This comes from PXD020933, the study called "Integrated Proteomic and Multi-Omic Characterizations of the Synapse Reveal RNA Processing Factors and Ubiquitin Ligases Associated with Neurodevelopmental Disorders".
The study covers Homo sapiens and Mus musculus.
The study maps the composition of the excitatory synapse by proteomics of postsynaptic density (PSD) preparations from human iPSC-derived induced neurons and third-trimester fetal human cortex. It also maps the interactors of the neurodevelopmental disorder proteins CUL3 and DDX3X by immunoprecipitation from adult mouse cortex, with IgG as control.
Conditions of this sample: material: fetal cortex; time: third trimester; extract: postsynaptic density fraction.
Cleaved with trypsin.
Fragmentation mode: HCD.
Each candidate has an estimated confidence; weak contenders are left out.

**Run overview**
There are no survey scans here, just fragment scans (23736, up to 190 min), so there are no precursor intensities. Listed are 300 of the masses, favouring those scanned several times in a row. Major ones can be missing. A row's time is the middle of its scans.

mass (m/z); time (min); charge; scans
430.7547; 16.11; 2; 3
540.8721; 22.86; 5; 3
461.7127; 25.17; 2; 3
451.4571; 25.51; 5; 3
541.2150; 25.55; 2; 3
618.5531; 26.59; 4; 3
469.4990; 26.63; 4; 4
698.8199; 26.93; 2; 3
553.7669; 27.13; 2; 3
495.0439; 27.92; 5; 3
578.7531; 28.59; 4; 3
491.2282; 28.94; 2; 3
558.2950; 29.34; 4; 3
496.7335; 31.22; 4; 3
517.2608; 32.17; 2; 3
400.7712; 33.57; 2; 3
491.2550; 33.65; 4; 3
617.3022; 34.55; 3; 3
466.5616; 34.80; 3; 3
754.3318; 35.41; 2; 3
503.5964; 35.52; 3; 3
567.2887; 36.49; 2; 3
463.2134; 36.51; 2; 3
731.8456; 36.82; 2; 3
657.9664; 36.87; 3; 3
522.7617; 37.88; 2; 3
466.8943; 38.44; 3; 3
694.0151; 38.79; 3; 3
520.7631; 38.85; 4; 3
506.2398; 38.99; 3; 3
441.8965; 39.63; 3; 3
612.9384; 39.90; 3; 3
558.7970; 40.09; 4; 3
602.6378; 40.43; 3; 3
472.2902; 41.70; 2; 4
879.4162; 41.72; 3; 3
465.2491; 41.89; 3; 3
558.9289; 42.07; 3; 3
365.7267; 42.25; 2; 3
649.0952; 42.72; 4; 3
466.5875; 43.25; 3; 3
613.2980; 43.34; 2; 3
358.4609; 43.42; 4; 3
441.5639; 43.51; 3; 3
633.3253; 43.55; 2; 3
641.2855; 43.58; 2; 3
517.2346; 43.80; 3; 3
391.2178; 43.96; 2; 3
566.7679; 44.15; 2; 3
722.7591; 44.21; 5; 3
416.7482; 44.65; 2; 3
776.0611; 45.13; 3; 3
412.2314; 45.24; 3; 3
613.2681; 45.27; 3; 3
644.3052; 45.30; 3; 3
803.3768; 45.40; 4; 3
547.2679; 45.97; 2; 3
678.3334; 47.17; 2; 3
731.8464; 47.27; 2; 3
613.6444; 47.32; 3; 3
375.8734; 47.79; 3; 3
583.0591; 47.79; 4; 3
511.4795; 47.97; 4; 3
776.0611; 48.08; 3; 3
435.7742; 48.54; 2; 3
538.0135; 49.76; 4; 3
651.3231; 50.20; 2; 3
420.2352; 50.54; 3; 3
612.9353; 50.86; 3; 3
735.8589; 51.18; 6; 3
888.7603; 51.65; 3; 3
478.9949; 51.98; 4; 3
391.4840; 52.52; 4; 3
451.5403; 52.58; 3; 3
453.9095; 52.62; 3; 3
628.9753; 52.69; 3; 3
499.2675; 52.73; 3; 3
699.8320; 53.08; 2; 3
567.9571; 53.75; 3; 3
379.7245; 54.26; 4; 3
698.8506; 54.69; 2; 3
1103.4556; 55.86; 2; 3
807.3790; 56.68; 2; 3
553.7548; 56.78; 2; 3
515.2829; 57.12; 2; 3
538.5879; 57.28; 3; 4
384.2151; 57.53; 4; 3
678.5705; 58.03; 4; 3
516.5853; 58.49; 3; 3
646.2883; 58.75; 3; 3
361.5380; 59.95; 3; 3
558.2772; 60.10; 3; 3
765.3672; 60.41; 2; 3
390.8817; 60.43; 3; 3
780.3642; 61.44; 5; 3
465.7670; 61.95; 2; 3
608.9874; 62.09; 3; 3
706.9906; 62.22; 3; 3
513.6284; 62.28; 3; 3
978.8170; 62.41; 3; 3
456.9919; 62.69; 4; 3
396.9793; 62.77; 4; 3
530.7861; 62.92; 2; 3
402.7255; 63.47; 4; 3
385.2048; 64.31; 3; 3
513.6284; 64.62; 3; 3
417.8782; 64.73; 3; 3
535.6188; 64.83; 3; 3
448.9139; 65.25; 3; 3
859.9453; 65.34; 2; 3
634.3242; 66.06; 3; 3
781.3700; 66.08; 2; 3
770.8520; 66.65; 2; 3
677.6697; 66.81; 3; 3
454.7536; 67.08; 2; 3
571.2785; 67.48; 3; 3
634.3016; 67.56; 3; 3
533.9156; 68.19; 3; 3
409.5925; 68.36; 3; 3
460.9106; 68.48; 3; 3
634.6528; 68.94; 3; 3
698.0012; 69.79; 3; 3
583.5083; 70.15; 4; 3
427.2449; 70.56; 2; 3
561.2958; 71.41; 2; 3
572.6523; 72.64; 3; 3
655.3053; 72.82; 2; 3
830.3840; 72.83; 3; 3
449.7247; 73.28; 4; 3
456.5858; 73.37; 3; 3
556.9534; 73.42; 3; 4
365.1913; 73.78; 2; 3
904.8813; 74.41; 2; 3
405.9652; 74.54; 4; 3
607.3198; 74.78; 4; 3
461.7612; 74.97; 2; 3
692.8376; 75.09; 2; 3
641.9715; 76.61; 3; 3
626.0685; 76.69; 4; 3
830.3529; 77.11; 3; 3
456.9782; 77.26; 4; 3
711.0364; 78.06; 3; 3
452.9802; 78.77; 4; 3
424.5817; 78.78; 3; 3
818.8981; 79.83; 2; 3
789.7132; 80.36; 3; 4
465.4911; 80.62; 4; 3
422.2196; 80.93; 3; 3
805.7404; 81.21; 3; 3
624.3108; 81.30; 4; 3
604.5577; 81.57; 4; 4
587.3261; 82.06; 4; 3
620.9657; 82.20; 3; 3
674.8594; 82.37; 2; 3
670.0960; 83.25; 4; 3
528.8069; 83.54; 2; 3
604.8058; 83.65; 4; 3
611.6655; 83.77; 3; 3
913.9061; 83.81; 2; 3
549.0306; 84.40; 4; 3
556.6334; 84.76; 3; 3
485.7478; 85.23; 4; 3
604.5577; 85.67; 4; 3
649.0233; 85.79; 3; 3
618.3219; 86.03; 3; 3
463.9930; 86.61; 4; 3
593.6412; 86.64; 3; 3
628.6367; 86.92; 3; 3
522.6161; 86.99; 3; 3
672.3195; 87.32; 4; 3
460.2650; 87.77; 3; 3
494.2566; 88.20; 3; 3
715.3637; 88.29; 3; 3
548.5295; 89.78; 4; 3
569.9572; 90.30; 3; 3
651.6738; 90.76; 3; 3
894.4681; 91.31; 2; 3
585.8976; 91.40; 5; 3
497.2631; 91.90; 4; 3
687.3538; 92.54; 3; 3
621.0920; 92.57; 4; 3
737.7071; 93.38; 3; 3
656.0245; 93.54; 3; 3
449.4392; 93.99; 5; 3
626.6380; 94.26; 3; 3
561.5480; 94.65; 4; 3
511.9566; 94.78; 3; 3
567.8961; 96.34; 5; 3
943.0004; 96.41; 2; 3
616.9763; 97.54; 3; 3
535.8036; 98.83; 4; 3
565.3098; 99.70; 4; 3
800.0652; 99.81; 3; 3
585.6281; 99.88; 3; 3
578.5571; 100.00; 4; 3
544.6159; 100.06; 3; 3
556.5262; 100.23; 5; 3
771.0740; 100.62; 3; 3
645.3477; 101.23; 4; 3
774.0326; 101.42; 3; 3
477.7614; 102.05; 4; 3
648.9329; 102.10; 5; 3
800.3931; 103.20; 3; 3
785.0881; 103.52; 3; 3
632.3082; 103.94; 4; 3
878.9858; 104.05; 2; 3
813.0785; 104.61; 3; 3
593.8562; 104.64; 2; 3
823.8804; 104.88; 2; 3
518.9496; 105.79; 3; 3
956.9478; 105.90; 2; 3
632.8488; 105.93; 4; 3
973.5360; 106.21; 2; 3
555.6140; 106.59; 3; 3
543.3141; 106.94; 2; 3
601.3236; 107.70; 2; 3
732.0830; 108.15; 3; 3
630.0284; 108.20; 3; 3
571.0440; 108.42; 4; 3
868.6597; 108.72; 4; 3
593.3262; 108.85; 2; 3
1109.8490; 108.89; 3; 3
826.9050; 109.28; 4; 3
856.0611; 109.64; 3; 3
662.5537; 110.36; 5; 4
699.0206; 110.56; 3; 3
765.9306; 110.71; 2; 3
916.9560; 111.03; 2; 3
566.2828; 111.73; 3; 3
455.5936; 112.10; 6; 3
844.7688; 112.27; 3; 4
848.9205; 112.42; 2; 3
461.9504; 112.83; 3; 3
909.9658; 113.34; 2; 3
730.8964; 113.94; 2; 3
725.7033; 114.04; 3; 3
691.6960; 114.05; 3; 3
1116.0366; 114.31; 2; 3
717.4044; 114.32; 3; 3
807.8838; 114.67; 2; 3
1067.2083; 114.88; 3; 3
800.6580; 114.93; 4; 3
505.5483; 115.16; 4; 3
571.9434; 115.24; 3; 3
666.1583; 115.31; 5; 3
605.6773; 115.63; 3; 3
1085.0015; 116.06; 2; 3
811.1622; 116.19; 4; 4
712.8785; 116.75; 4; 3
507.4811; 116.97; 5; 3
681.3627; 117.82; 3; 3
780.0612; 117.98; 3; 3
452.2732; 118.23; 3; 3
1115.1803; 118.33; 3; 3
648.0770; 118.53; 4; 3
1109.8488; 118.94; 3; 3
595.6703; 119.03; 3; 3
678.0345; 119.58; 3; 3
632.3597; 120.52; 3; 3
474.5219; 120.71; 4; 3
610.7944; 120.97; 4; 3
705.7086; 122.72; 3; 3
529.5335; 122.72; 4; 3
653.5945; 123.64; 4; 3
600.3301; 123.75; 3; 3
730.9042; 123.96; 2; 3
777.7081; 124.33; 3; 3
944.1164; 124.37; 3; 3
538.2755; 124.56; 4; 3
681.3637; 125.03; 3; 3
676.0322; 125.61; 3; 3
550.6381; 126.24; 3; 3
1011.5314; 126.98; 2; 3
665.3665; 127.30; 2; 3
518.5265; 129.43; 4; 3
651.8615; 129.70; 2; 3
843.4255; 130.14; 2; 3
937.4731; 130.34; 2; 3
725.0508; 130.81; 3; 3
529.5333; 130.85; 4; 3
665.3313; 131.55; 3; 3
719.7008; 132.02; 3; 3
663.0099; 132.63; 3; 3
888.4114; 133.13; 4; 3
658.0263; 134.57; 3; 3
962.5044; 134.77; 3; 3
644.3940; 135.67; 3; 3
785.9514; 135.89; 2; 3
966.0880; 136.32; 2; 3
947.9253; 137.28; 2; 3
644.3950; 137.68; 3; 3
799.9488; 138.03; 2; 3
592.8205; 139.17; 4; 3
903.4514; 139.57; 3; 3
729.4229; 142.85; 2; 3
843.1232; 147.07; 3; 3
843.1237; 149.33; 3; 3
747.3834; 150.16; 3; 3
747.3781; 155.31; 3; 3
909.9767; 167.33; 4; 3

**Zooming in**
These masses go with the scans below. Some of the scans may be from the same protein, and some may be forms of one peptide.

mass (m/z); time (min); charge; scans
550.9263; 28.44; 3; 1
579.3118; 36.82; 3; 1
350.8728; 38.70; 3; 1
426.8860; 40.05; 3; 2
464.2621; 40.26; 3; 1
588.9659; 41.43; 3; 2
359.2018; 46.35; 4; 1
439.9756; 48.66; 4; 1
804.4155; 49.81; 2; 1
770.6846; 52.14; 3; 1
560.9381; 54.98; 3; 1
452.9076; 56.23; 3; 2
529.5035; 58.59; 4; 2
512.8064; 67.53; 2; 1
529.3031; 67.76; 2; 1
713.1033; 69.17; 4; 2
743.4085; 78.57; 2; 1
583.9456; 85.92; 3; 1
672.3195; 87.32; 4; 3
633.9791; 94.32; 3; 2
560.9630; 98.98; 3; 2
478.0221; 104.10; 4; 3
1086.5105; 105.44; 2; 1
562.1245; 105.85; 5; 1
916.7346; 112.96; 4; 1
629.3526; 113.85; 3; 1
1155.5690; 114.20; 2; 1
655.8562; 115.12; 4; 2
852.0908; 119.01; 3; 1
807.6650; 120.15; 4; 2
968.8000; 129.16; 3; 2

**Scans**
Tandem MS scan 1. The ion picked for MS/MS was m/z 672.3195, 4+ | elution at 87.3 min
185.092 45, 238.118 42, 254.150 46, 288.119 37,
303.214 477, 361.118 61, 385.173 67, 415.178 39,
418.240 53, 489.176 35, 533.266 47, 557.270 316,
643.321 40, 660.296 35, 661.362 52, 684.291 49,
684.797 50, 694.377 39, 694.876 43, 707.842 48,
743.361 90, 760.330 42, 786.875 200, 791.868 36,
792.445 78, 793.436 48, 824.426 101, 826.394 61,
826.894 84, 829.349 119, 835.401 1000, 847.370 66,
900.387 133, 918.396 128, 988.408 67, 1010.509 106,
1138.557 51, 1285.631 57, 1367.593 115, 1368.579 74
Fragment ions: [(303.21, "y2+"), (418.24, "y3+"), (533.27, "y4+"), (661.36, "y5+"), (824.43, "y6+"), (1010.51, "y7+"), (1138.56, "y8+"), (1285.63, "y9+"), (643.32, "y9++"), (707.84, "y10++"), (743.36, "y11++"), (786.88, "y12++"), (835.40, "y13++"), (557.27, "y13+++"), (760.33, "b7+"), (847.37, "b8+"), (918.40, "b9+"), (826.39, "y13-H2O++"), (826.89, "y13-NH3++"), (254.15, "b3-H2O+"), (829.35, "b8-H2O+"), (900.39, "b9-H2O+"), (185.09, "int. PS"), (288.12, "int. EAS"), (361.12, "int. C(cam)EA"), (385.17, "int. PSAE"), (489.18, "int. QC(cam)EA"), (660.30, "int. PSAEFQ")]
Candidate: GTLQC(cam)EASAVPSAEFQWYKDDKR
Estimated confidence: 99%

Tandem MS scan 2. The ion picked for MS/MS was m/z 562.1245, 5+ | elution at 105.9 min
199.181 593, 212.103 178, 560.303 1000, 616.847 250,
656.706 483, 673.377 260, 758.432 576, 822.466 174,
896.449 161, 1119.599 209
Fragment ions: [(1119.60, "y9+"), (560.30, "y9++"), (616.85, "y10++"), (673.38, "y11++"), (758.43, "y13++"), (822.47, "y14++"), (656.71, "y17+++"), (212.10, "int. PN")]
Candidate: VTIAQGGVLPNIQAVLLPKKTES(fo)HHK
Estimated confidence: 15%
Alternative assignments: VTIAQGGVLPNIQAVLLPKKTESHHK(fo) (10%); VTIAQGGVLPNIQAVLLPKKT(fo)ESHHK (5%); VTIAQGGVLPNIQAVLLPK(fo)KTESHHK (5%)

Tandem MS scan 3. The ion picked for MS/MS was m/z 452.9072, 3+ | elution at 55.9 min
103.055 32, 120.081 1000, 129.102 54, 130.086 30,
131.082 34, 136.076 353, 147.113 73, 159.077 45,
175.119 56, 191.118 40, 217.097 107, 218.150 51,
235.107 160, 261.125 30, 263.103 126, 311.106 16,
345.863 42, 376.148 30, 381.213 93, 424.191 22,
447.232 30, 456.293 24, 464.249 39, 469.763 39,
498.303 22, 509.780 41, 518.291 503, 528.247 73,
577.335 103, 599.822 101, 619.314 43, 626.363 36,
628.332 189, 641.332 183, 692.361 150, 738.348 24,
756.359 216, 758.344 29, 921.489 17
Fragment ions: [(175.12, "y1+"), (456.29, "y4+"), (469.76, "y7++"), (518.29, "y8++"), (345.86, "y8+++"), (599.82, "y9++"), (628.33, "y10++"), (159.08, "b2+"), (921.49, "y7-NH3+"), (509.78, "y8-NH3++"), (131.08, "a2+"), (447.23, "precursor-NH3+++"), (136.08, "Imm-Y")]
Candidate: TGYPYRYPALR
Estimated confidence: 99%

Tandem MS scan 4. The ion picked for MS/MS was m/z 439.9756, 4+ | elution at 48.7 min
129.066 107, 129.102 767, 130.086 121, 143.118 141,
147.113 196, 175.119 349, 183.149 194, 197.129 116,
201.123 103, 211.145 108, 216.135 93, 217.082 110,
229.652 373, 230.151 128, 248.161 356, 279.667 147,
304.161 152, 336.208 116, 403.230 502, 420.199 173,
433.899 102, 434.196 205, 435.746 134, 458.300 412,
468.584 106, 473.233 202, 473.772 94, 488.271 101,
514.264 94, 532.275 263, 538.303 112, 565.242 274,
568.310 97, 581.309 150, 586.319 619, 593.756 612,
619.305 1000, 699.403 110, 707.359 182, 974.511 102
Fragment ions: [(147.11, "y1+"), (248.16, "y2+"), (458.30, "y4+"), (229.65, "y4++"), (707.36, "b6+"), (434.20, "b7++"), (565.24, "b9++"), (593.76, "b10++"), (129.10, "y1-H2O+"), (130.09, "y1-NH3+"), (230.15, "y2-H2O+"), (143.12, "a2+")]
Candidate: VANREHC(cam)FDGIPITK
Estimated confidence: 99%

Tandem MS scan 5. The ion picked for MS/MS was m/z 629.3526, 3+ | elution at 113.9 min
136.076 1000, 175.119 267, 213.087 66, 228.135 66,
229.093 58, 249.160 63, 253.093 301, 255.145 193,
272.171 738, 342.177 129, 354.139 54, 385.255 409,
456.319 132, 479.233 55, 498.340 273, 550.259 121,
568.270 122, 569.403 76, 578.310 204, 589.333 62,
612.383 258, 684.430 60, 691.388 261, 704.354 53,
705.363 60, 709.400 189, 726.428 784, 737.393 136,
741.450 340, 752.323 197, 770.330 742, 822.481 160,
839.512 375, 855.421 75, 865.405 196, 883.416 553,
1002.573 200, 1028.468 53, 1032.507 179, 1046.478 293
Fragment ions: [(456.32, "y4+"), (569.40, "y5+"), (684.43, "y6+"), (741.45, "y7+"), (229.09, "b2+"), (342.18, "b3+"), (479.23, "b4+"), (578.31, "b5+"), (691.39, "b6+"), (1032.51, "b9+"), (589.33, "y11-H2O++")]
Candidate: NNLHVLPDELGDLPLVK
Estimated confidence: 99%

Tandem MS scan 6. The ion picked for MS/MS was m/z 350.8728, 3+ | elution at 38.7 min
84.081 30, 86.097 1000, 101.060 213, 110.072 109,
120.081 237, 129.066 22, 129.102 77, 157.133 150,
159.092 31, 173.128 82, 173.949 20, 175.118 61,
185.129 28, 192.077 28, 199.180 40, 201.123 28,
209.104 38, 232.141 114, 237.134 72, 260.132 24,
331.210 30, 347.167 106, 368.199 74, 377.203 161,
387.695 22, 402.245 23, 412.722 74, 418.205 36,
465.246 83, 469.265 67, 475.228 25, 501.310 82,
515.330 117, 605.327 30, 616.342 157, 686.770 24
Fragment ions: nothing assigned
Candidate: no confident match

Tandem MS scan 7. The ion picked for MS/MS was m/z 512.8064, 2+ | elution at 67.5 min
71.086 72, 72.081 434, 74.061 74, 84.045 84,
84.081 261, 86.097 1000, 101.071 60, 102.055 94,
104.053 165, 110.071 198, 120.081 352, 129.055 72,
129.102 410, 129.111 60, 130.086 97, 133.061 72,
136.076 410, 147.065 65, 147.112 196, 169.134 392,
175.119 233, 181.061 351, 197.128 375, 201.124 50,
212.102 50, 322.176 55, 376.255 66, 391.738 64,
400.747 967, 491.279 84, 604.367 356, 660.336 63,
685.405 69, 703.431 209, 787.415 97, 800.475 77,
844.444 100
Fragment ions: [(147.11, "y1+"), (376.26, "y3+"), (491.28, "y4+"), (604.37, "y5+"), (703.43, "y6+"), (800.48, "y7+"), (400.75, "y7++"), (322.18, "b3+"), (129.10, "y1-H2O+"), (130.09, "y1-NH3+"), (391.74, "y7-H2O++"), (84.05, "a1+"), (197.13, "a2+"), (72.08, "Imm-V"), (74.06, "Imm-T"), (84.08, "Imm-K-NH3"), (86.10, "Imm-L/I"), (101.07, "Imm-Q")]
Candidate: (pyro)-QLPVLDKTK
Estimated confidence: 99%

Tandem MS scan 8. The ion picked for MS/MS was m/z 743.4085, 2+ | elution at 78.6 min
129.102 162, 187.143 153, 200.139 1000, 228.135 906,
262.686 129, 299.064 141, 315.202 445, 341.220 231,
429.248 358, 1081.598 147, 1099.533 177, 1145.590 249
Fragment ions: [(315.20, "y3+"), (429.25, "y4+"), (1145.59, "y10+"), (228.14, "b2+"), (341.22, "b3+"), (129.10, "y1-H2O+"), (1081.60, "y10-CH4SO+"), (200.14, "a2+")]
Candidate: NLINQM(ox)LTINPAK
Estimated confidence: 90%

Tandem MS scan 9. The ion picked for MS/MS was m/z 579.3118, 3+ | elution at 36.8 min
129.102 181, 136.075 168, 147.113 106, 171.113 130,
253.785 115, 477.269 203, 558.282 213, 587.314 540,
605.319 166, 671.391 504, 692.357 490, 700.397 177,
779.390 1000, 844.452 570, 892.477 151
Fragment ions: [(147.11, "y1+"), (477.27, "y5+"), (605.32, "y6+"), (692.36, "y7+"), (779.39, "y8+"), (892.48, "y9+"), (587.31, "b6+"), (700.40, "b7+"), (844.45, "b9+"), (129.10, "y1-H2O+"), (171.11, "int. GL")]
Candidate: KGNVSTISGLSSQTTGAK
Estimated confidence: 90%

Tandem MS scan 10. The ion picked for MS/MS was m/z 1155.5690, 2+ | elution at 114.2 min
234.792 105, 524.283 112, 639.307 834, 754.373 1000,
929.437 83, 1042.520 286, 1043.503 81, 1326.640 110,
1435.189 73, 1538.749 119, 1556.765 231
Fragment ions: [(754.37, "y8+"), (929.44, "b9+"), (1042.52, "b10+"), (1556.77, "b16+"), (639.31, "y7-H2O+"), (1538.75, "b16-H2O+"), (524.28, "int. PGAGLQ")]
Candidate: LPLTGGETC(cam)LPSGSSVPGAGLQDP
Estimated confidence: 60%

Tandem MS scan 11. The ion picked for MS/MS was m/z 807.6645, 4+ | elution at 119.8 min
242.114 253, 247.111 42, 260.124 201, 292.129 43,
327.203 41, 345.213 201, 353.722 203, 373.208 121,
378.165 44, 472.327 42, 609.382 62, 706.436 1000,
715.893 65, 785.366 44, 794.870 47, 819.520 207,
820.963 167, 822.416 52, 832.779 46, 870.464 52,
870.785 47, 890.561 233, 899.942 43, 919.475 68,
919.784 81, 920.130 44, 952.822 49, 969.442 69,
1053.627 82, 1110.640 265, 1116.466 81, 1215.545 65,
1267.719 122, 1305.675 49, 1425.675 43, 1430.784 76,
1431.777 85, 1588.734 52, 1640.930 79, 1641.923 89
Fragment ions: [(472.33, "y4+"), (609.38, "y5+"), (706.44, "y6+"), (353.72, "y6++"), (819.52, "y7+"), (890.56, "y8+"), (1053.63, "y9+"), (1110.64, "y10+"), (870.46, "y24+++"), (919.48, "y25+++"), (260.12, "b3+"), (373.21, "b4+"), (345.21, "y6-NH3++"), (242.11, "b3-H2O+"), (247.11, "int. VM(ox)"), (292.13, "int. GYA")]
Candidate: TTGIVM(ox)DSGDGVTH(ox)IVPIYEGYALPHAILR
Estimated confidence: 30%

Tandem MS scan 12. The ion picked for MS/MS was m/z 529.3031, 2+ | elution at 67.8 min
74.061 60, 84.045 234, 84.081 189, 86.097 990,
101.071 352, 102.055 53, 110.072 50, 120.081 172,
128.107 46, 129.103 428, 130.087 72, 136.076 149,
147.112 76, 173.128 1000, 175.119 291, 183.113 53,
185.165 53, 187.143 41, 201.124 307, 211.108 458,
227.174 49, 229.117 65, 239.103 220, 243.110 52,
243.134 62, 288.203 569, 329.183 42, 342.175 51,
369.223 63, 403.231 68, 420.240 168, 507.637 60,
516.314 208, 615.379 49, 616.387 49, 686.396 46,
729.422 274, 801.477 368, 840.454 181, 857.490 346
Fragment ions: [(175.12, "y1+"), (288.20, "y2+"), (403.23, "y3+"), (516.31, "y4+"), (615.38, "y5+"), (729.42, "y6+"), (857.49, "y7+"), (201.12, "b2+"), (329.18, "b3+"), (840.45, "y7-NH3+"), (420.24, "y7-H2O++"), (183.11, "b2-H2O+"), (74.06, "a1+"), (173.13, "a2+"), (229.12, "int. LD"), (243.11, "int. QN"), (342.18, "int. VQN"), (84.05, "Imm-Q-NH3"), (86.10, "Imm-L/I"), (101.07, "Imm-Q")]
Candidate: TVQNVLDLR
Estimated confidence: 99%

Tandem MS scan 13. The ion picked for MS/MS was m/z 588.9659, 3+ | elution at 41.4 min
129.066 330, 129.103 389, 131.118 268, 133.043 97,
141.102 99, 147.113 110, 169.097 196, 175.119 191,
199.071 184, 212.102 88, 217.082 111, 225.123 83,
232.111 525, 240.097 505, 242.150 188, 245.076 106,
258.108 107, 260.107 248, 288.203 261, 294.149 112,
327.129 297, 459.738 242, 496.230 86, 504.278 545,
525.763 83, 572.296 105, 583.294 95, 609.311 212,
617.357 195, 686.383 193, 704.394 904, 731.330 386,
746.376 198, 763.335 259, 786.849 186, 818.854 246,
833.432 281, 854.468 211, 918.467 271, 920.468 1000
Fragment ions: [(147.11, "y1+"), (294.15, "y2+"), (918.47, "y10+"), (459.74, "y10++"), (260.11, "b2+"), (496.23, "b4+"), (609.31, "b5+"), (746.38, "b6+"), (572.30, "b11++"), (129.10, "y1-H2O+"), (686.38, "y8-CH4SO+"), (854.47, "y10-CH4SO+"), (133.04, "a1+"), (232.11, "a2+"), (583.29, "precursor-NH3+++"), (242.15, "int. AAV")]
Candidate: C(cam)VVHIHTPAGAAVSAM(ox)K
Estimated confidence: 99%

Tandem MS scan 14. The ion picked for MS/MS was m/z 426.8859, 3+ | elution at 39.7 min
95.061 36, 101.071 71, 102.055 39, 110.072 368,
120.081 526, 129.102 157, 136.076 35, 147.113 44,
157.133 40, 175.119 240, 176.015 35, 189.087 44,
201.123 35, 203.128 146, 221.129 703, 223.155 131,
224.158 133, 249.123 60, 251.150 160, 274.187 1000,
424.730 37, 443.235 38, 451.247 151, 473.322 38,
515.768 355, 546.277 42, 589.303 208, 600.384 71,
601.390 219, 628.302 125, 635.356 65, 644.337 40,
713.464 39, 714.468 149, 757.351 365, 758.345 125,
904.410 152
Fragment ions: [(175.12, "y1+"), (274.19, "y2+"), (451.25, "y7++"), (515.77, "y8++"), (589.30, "y9++"), (249.12, "b2+"), (221.13, "a2+"), (101.07, "Imm-Q"), (102.06, "Imm-E"), (120.08, "Imm-F")]
Candidate: TFEQRVEDVR
Estimated confidence: 99%

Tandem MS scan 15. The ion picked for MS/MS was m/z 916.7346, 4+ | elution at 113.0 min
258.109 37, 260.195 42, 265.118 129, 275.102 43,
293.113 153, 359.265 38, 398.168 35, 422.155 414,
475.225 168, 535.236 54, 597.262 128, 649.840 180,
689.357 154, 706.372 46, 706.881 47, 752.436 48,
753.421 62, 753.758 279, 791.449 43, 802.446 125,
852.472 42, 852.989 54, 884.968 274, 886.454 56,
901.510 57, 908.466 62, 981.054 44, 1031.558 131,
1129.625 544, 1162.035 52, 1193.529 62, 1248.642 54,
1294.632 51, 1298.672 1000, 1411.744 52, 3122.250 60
Fragment ions: [(752.44, "y13++"), (981.05, "y17++"), (1031.56, "y18++"), (1129.63, "y20++"), (753.42, "y20+++"), (1193.53, "b11+"), (597.26, "b11++"), (753.76, "y20+++ 13C")]
Candidate: QHLGQQGADEEVIPVTQETVVLPLPIRDAPQER with an M+1 precursor
Estimated confidence: 60%

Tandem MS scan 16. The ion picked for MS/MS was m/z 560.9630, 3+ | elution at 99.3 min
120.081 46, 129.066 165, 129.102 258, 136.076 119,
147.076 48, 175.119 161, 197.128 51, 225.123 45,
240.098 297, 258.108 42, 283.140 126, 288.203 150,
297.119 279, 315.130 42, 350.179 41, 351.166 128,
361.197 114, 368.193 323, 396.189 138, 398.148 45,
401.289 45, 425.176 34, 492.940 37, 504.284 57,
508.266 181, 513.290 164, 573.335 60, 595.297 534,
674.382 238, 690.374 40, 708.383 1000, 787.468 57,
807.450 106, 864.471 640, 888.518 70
Fragment ions: [(175.12, "y1+"), (288.20, "y2+"), (401.29, "y3+"), (573.34, "y5+"), (674.38, "y6+"), (787.47, "y7+"), (888.52, "y8+"), (513.29, "y9++"), (504.28, "y9-H2O++"), (690.37, "y12-H2O++")]
Candidate: EGPC(cam)LVHTITGDLLR
Estimated confidence: 99%
Probable co-eluting peptide: EQGVLSFWR (2+), giving b2+ 258.11, b3+ 315.13, y2+ 361.20, y3+ 508.27, y4+ 595.30, y5+ 708.38, y6+ 807.45, y7+ 864.47

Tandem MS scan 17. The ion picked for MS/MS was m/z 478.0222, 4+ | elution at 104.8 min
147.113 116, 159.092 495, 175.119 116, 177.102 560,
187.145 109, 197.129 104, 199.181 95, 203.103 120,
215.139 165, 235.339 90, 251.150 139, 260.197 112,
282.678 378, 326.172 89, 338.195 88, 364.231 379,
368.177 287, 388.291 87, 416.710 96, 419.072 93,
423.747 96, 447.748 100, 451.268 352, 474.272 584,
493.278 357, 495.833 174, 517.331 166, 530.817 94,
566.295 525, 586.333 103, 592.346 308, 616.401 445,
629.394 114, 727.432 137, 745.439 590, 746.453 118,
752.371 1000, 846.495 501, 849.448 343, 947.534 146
Fragment ions: [(147.11, "y1+"), (260.20, "y2+"), (388.29, "y3+"), (517.33, "y4+"), (616.40, "y5+"), (745.44, "y6+"), (846.50, "y7+"), (423.75, "y7++"), (947.53, "y8+"), (474.27, "y8++"), (530.82, "y9++"), (364.23, "b3+"), (493.28, "b4+"), (592.35, "b5+"), (849.45, "b7+"), (727.43, "y6-H2O+"), (586.33, "y10-H2O++"), (416.71, "b7-NH3++"), (199.18, "a2+"), (187.15, "int. LT-CO"), (197.13, "int. LT-H2O"), (203.10, "int. TT"), (215.14, "int. LT"), (251.15, "int. LH")]
Candidate: LLHEVQELTTEVEKIK
Estimated confidence: 99%

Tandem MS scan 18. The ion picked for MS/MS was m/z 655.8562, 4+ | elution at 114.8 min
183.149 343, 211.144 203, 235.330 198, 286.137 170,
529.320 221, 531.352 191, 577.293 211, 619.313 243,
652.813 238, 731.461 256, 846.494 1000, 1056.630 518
Fragment ions: [(531.35, "y5+"), (731.46, "y7+"), (846.49, "y8+"), (1056.63, "y10+"), (652.81, "b12-H2O++"), (183.15, "int. PI-CO"), (211.14, "int. PI")]
Candidate: EAPSQSHLKEQSLQPIDSLISALK with an M+1 precursor
Estimated confidence: 60%

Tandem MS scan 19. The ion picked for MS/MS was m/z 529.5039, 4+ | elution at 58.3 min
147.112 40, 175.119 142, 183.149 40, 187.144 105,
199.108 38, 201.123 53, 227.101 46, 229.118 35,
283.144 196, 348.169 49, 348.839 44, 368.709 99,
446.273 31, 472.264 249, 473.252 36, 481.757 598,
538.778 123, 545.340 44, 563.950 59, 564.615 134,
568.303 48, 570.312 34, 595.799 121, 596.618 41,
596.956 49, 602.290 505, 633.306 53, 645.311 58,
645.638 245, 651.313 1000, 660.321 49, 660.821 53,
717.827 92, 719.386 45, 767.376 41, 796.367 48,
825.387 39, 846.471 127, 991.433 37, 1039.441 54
Fragment ions: [(175.12, "y1+"), (368.71, "y5++"), (481.76, "y7++"), (538.78, "y8++"), (595.80, "y9++"), (660.32, "y10++"), (717.83, "y11++"), (563.95, "y13+++"), (602.29, "y14+++"), (651.31, "y15+++"), (796.37, "b6+"), (1039.44, "b8+"), (719.39, "y5-NH3+"), (283.14, "a2+"), (199.11, "int. PE-CO"), (227.10, "int. PE"), (660.82, "y10++ 13C")]
Candidate: YFDRVDENNPEYLRER
Estimated confidence: 99%

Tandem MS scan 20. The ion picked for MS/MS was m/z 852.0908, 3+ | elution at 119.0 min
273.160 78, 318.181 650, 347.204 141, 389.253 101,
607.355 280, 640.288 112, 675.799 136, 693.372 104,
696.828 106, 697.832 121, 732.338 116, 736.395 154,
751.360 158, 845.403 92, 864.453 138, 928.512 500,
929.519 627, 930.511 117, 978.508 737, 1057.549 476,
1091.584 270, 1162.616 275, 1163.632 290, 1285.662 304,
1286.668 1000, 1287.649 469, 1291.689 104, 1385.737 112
Fragment ions: [(347.20, "y3+"), (607.36, "y5+"), (736.40, "y6+"), (864.45, "y7+"), (978.51, "y8+"), (1091.58, "y9+"), (1162.62, "y10+"), (696.83, "b12++"), (732.34, "b13++")]
Candidate: LPSERLDFSM(ox)AEALNQEFLATR
Estimated confidence: 90%
Probable co-eluting peptide: AVFVDLEPTVIDEVR (2+), giving b3+ 318.18, y8+ 928.51, y9+ 1057.55, y11+ 1285.66

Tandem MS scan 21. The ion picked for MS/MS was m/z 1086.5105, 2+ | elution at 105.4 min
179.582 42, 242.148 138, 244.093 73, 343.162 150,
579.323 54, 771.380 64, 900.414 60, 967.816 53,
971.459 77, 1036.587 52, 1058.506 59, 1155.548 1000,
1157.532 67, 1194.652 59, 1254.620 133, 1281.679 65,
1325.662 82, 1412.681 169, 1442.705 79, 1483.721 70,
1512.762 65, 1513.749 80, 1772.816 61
Fragment ions: [(771.38, "y5+"), (900.41, "y6+"), (971.46, "y7+"), (1058.51, "y8+"), (1155.55, "y9+"), (1254.62, "y10+"), (1325.66, "y11+"), (1412.68, "y12+"), (1483.72, "y13+"), (1772.82, "y15+"), (242.15, "int. LQ")]
Candidate: GTLQC(cam)EASAVPSAEFQWYK
Estimated confidence: 99%

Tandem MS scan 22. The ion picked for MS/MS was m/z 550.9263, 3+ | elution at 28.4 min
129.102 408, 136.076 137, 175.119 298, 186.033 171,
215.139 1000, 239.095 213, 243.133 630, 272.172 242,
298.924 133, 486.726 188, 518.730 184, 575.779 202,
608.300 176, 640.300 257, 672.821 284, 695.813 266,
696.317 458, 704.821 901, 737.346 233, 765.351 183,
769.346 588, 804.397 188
Fragment ions: [(175.12, "y1+"), (765.35, "y6+"), (575.78, "y10++"), (640.30, "y11++"), (704.82, "y12++"), (769.35, "y13++"), (243.13, "b2+"), (608.30, "y11-CH4SO++"), (672.82, "y12-CH4SO++"), (695.81, "y12-H2O++"), (737.35, "y13-CH4SO++"), (215.14, "a2+")]
Candidate: LEEEGQSLKDEM(ox)AR
Estimated confidence: 90%

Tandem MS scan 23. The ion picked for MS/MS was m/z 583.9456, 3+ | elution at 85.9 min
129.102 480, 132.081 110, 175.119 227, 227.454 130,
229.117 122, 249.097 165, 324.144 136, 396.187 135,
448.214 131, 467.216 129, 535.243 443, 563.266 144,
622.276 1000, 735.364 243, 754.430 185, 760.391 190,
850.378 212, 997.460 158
Fragment ions: [(175.12, "y1+"), (448.21, "y4+"), (535.24, "y5+"), (622.28, "y6+"), (735.36, "y7+"), (324.14, "b2+"), (850.38, "b7-H2O+"), (997.46, "b8-H2O+"), (229.12, "int. DL")]
Candidate: WHTQDLSFLSSSADR
Estimated confidence: 90%

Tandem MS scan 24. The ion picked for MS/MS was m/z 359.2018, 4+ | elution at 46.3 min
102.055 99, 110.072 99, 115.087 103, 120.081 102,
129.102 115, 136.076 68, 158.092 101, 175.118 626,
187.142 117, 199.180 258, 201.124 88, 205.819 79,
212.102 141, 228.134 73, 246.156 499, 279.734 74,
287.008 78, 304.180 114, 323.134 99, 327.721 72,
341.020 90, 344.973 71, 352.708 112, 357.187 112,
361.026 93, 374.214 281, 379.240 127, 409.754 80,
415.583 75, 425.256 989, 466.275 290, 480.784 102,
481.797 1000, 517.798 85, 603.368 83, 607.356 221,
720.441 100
Fragment ions: [(175.12, "y1+"), (246.16, "y2+"), (374.21, "y3+"), (379.24, "b3+"), (607.36, "b5+"), (304.18, "b5++"), (720.44, "b6+"), (466.28, "b8++"), (158.09, "y1-NH3+"), (357.19, "y3-NH3+"), (102.06, "Imm-E"), (110.07, "Imm-H")]
Candidate: KIHIDLPNEQAR
Estimated confidence: 99%

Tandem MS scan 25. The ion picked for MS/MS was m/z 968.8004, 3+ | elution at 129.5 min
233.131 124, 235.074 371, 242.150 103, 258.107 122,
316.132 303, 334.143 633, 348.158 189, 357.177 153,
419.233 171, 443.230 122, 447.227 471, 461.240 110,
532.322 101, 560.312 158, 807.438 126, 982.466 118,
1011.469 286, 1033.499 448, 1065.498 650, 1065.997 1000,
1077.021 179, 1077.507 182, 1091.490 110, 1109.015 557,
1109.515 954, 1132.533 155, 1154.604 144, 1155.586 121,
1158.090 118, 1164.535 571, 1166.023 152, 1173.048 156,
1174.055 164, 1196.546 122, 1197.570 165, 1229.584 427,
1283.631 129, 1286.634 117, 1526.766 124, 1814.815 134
Fragment ions: [(807.44, "y6+"), (1283.63, "y10+"), (1814.82, "y14+"), (1065.50, "y17++"), (1109.02, "y18++"), (1173.05, "y19++"), (1229.58, "y20++"), (334.14, "b3+"), (447.23, "b4+"), (560.31, "b5+"), (532.32, "y4-H2O+"), (1033.50, "y17-CH4SO++"), (1077.02, "y18-CH4SO++"), (1164.54, "y19-NH3++"), (316.13, "b3-H2O+"), (419.23, "a4+"), (235.07, "int. SM(ox)"), (242.15, "int. LQ"), (258.11, "int. QE"), (348.16, "int. SM(ox)I"), (461.24, "int. SM(ox)IL"), (1066.00, "y17++ 13C"), (1109.52, "y18++ 13C")]
Candidate: VSM(ox)ILQSPAFC(cam)EELESM(ox)IQEQFKK
Estimated confidence: 90%

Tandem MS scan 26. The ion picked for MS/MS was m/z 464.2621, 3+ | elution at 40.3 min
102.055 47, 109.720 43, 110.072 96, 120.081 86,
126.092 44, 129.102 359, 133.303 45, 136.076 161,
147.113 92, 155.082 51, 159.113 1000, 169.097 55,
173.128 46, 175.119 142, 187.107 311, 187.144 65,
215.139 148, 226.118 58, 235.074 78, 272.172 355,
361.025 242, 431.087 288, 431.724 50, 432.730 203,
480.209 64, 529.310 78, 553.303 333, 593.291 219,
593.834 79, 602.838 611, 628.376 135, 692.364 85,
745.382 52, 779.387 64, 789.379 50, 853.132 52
Fragment ions: [(175.12, "y1+"), (272.17, "y2+"), (529.31, "y4+"), (628.38, "y5+"), (553.30, "y9++"), (602.84, "y10++"), (187.11, "b2+"), (593.83, "y10-H2O++"), (169.10, "b2-H2O+"), (745.38, "b7-H2O+"), (159.11, "a2+"), (102.06, "Imm-E"), (120.08, "Imm-F")]
Candidate: SVVSFDKVKEPR
Estimated confidence: 99%

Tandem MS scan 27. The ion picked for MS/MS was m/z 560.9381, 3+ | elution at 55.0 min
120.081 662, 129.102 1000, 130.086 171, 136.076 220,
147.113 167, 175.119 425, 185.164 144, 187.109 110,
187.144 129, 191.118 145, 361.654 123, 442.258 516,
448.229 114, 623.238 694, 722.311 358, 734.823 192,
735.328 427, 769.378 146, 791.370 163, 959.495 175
Fragment ions: [(175.12, "y1+"), (623.24, "y4+"), (722.31, "y5+"), (361.65, "y5++"), (734.82, "y12++"), (791.37, "y13++"), (959.50, "b9+"), (185.16, "a2+"), (120.08, "Imm-F")]
Candidate: VLGRFDEAAVC(cam)C(cam)QR
Estimated confidence: 90%

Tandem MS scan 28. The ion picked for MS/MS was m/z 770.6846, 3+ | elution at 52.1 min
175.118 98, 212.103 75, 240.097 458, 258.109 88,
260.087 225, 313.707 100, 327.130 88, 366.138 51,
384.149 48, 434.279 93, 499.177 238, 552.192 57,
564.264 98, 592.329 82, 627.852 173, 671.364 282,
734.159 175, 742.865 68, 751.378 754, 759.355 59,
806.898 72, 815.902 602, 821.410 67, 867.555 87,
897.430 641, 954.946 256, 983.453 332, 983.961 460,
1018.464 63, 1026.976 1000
Fragment ions: [(175.12, "y1+"), (313.71, "y5++"), (867.56, "y8+"), (434.28, "y8++"), (592.33, "y11++"), (627.85, "y12++"), (671.36, "y13++"), (751.38, "y14++"), (815.90, "y15++"), (897.43, "y16++"), (954.95, "y17++"), (983.45, "y18++"), (1026.98, "y19++"), (258.11, "b2+"), (742.87, "y14-NH3++"), (806.90, "y15-H2O++"), (1018.46, "y19-NH3++"), (240.10, "b2-H2O+"), (327.13, "b3-H2O+"), (384.15, "b4-H2O+"), (499.18, "b5-H2O+"), (260.09, "int. SGD"), (983.96, "y18++ 13C")]
Candidate: EQSGDYEC(cam)SASNDVAAPVVRR
Estimated confidence: 99%

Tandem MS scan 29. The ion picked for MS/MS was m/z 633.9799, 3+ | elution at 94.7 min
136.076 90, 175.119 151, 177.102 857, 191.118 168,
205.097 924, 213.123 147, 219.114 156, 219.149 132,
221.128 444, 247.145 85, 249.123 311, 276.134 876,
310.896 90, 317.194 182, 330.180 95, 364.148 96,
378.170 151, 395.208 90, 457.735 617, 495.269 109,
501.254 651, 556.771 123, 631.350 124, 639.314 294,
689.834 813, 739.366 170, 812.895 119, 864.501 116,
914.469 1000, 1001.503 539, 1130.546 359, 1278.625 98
Fragment ions: [(175.12, "y1+"), (317.19, "y3+"), (631.35, "y6+"), (914.47, "y9+"), (457.74, "y9++"), (1001.50, "y10+"), (501.25, "y10++"), (1130.55, "y11+"), (639.31, "y12++"), (689.83, "y13++"), (739.37, "y14++"), (812.90, "y15++"), (205.10, "b2+"), (276.13, "b3+"), (556.77, "y11-H2O++"), (177.10, "a2+"), (191.12, "int. FA-CO"), (219.11, "int. FA"), (219.15, "int. FV-CO"), (221.13, "int. TF-CO"), (247.15, "int. FV"), (249.12, "int. TF"), (364.15, "int. FES")]
Candidate: GFAFVTFESPADAKDAAR
Estimated confidence: 99%

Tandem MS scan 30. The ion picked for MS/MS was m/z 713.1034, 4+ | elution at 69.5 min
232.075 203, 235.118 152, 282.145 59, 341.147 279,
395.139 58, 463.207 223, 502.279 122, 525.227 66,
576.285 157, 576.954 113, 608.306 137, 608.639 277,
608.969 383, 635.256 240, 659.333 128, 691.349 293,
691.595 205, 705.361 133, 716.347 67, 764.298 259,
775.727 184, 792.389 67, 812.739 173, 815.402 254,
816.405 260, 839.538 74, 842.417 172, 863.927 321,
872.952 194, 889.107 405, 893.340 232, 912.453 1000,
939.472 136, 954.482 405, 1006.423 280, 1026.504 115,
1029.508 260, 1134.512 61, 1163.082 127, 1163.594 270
Fragment ions: [(463.21, "y4+"), (635.26, "y6+"), (764.30, "y7+"), (893.34, "y8+"), (1006.42, "y9+"), (1134.51, "y10+"), (815.40, "y15++"), (863.93, "y16++"), (576.29, "y16+++"), (912.45, "y17++"), (608.64, "y17+++"), (1029.51, "y19++"), (1163.08, "y22++"), (775.73, "y22+++"), (889.11, "y25+++"), (691.35, "y26++++"), (282.15, "b3+"), (525.23, "b5+"), (792.39, "b8+"), (1026.50, "b10+"), (659.33, "b13++"), (232.08, "int. C(cam)A"), (235.12, "int. PH"), (341.15, "int. PDQ"), (502.28, "int. PAVPH"), (608.31, "int. PDQPAV"), (608.97, "y17+++ 13C"), (691.60, "y26++++ 13C"), (1163.59, "y22++ 13C")]
Candidate: SPPDQPAVPHPPPSTPIKLEEGDGC(cam)AR
Estimated confidence: 98%

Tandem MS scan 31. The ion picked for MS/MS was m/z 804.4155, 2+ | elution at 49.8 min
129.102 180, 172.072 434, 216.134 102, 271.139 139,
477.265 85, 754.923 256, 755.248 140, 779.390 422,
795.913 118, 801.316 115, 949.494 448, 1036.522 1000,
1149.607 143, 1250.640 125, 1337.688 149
Fragment ions: [(477.27, "y5+"), (779.39, "y8+"), (949.49, "y10+"), (1036.52, "y11+"), (1149.61, "y12+"), (1250.64, "y13+"), (1337.69, "y14+"), (172.07, "b2+"), (271.14, "b3+"), (129.10, "y1-H2O+")]
Candidate: GNVSTISGLSSQTTGAK
Estimated confidence: 99%

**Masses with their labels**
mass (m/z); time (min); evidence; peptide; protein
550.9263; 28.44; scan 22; LEEEGQSLKDEM(ox)AR; GFAP
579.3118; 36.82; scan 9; KGNVSTISGLSSQTTGAK; NBEA
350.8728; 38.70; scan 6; not assigned; -
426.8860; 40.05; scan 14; TFEQRVEDVR; MAP1LC3B2 (or a close relative)
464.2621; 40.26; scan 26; SVVSFDKVKEPR; SAFB
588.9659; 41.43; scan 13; C(cam)VVHIHTPAGAAVSAM(ox)K; ADD1
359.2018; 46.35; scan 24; KIHIDLPNEQAR; PSMC6
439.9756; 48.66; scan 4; VANREHC(cam)FDGIPITK; CORO2B
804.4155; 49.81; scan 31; GNVSTISGLSSQTTGAK; NBEA
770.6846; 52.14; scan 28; EQSGDYEC(cam)SASNDVAAPVVRR; NTM
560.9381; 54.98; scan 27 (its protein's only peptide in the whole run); VLGRFDEAAVC(cam)C(cam)QR; GPSM1 (rests on one peptide)
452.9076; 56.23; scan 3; TGYPYRYPALR; ADD1
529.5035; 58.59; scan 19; YFDRVDENNPEYLRER; ADD1
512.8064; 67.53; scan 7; (pyro)-QLPVLDKTK; MAP1LC3B2 (or a close relative)
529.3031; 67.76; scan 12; TVQNVLDLR; NAV1
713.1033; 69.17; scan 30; SPPDQPAVPHPPPSTPIKLEEGDGC(cam)AR; a variant or close relative of ADD1
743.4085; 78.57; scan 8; NLINQM(ox)LTINPAK; CAMK2B (or a close relative)
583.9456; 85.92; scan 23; WHTQDLSFLSSSADR; WDR47
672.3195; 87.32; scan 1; GTLQC(cam)EASAVPSAEFQWYKDDKR; NTM
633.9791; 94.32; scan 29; GFAFVTFESPADAKDAAR; RBMX (or a close relative)
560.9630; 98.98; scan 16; EGPC(cam)LVHTITGDLLR; NBEA
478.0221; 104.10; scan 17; LLHEVQELTTEVEKIK; DCTN2
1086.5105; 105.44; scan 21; GTLQC(cam)EASAVPSAEFQWYK; NTM
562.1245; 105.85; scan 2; VTIAQGGVLPNIQAVLLPKKTES(fo)HHK (only a guess); H2AC4 (or a close relative), if the peptide is right
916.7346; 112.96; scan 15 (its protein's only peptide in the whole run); QHLGQQGADEEVIPVTQETVVLPLPIRDAPQER with an M+1 precursor (uncertain); KIAA1549L, if the peptide is right (rests on one peptide)
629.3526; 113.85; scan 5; NNLHVLPDELGDLPLVK; LRCH2
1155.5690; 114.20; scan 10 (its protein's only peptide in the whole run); LPLTGGETC(cam)LPSGSSVPGAGLQDP (uncertain); ADD2 (or a close relative), if the peptide is right (rests on one peptide)
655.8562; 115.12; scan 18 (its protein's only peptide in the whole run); EAPSQSHLKEQSLQPIDSLISALK with an M+1 precursor (uncertain); PSD3, if the peptide is right (rests on one peptide)
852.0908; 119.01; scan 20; LPSERLDFSM(ox)AEALNQEFLATR; PRPH
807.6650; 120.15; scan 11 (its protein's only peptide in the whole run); TTGIVM(ox)DSGDGVTH(ox)IVPIYEGYALPHAILR (only a guess); ACTBL2, if the peptide is right (rests on one peptide)
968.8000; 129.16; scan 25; VSM(ox)ILQSPAFC(cam)EELESM(ox)IQEQFKK; ADD1

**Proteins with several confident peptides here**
- Scans 1, 21 and 28: 3 peptides of Neurotrimin (NTM, Q9P121). These scans cover residues 194-214 and 239-261 of its 344 residues.
- Scans 3, 13, 19, 25 and 30: 5 peptides of Alpha-adducin (ADD1, P35611) or of its close relatives.
- Scans 7 and 14: 2 peptides of Microtubule-associated protein 1 light chain 3 beta 2 (MAP1LC3B2, A6NCE7). These scans cover residues 12-21 and 43-51 of its 125 residues. Each could also come from a close relative.
- Scans 9, 16 and 31: 3 peptides of Neurobeachin (NBEA, Q8NFP9). These scans cover residues 978-995 and 2801-2815 of its 2946 residues.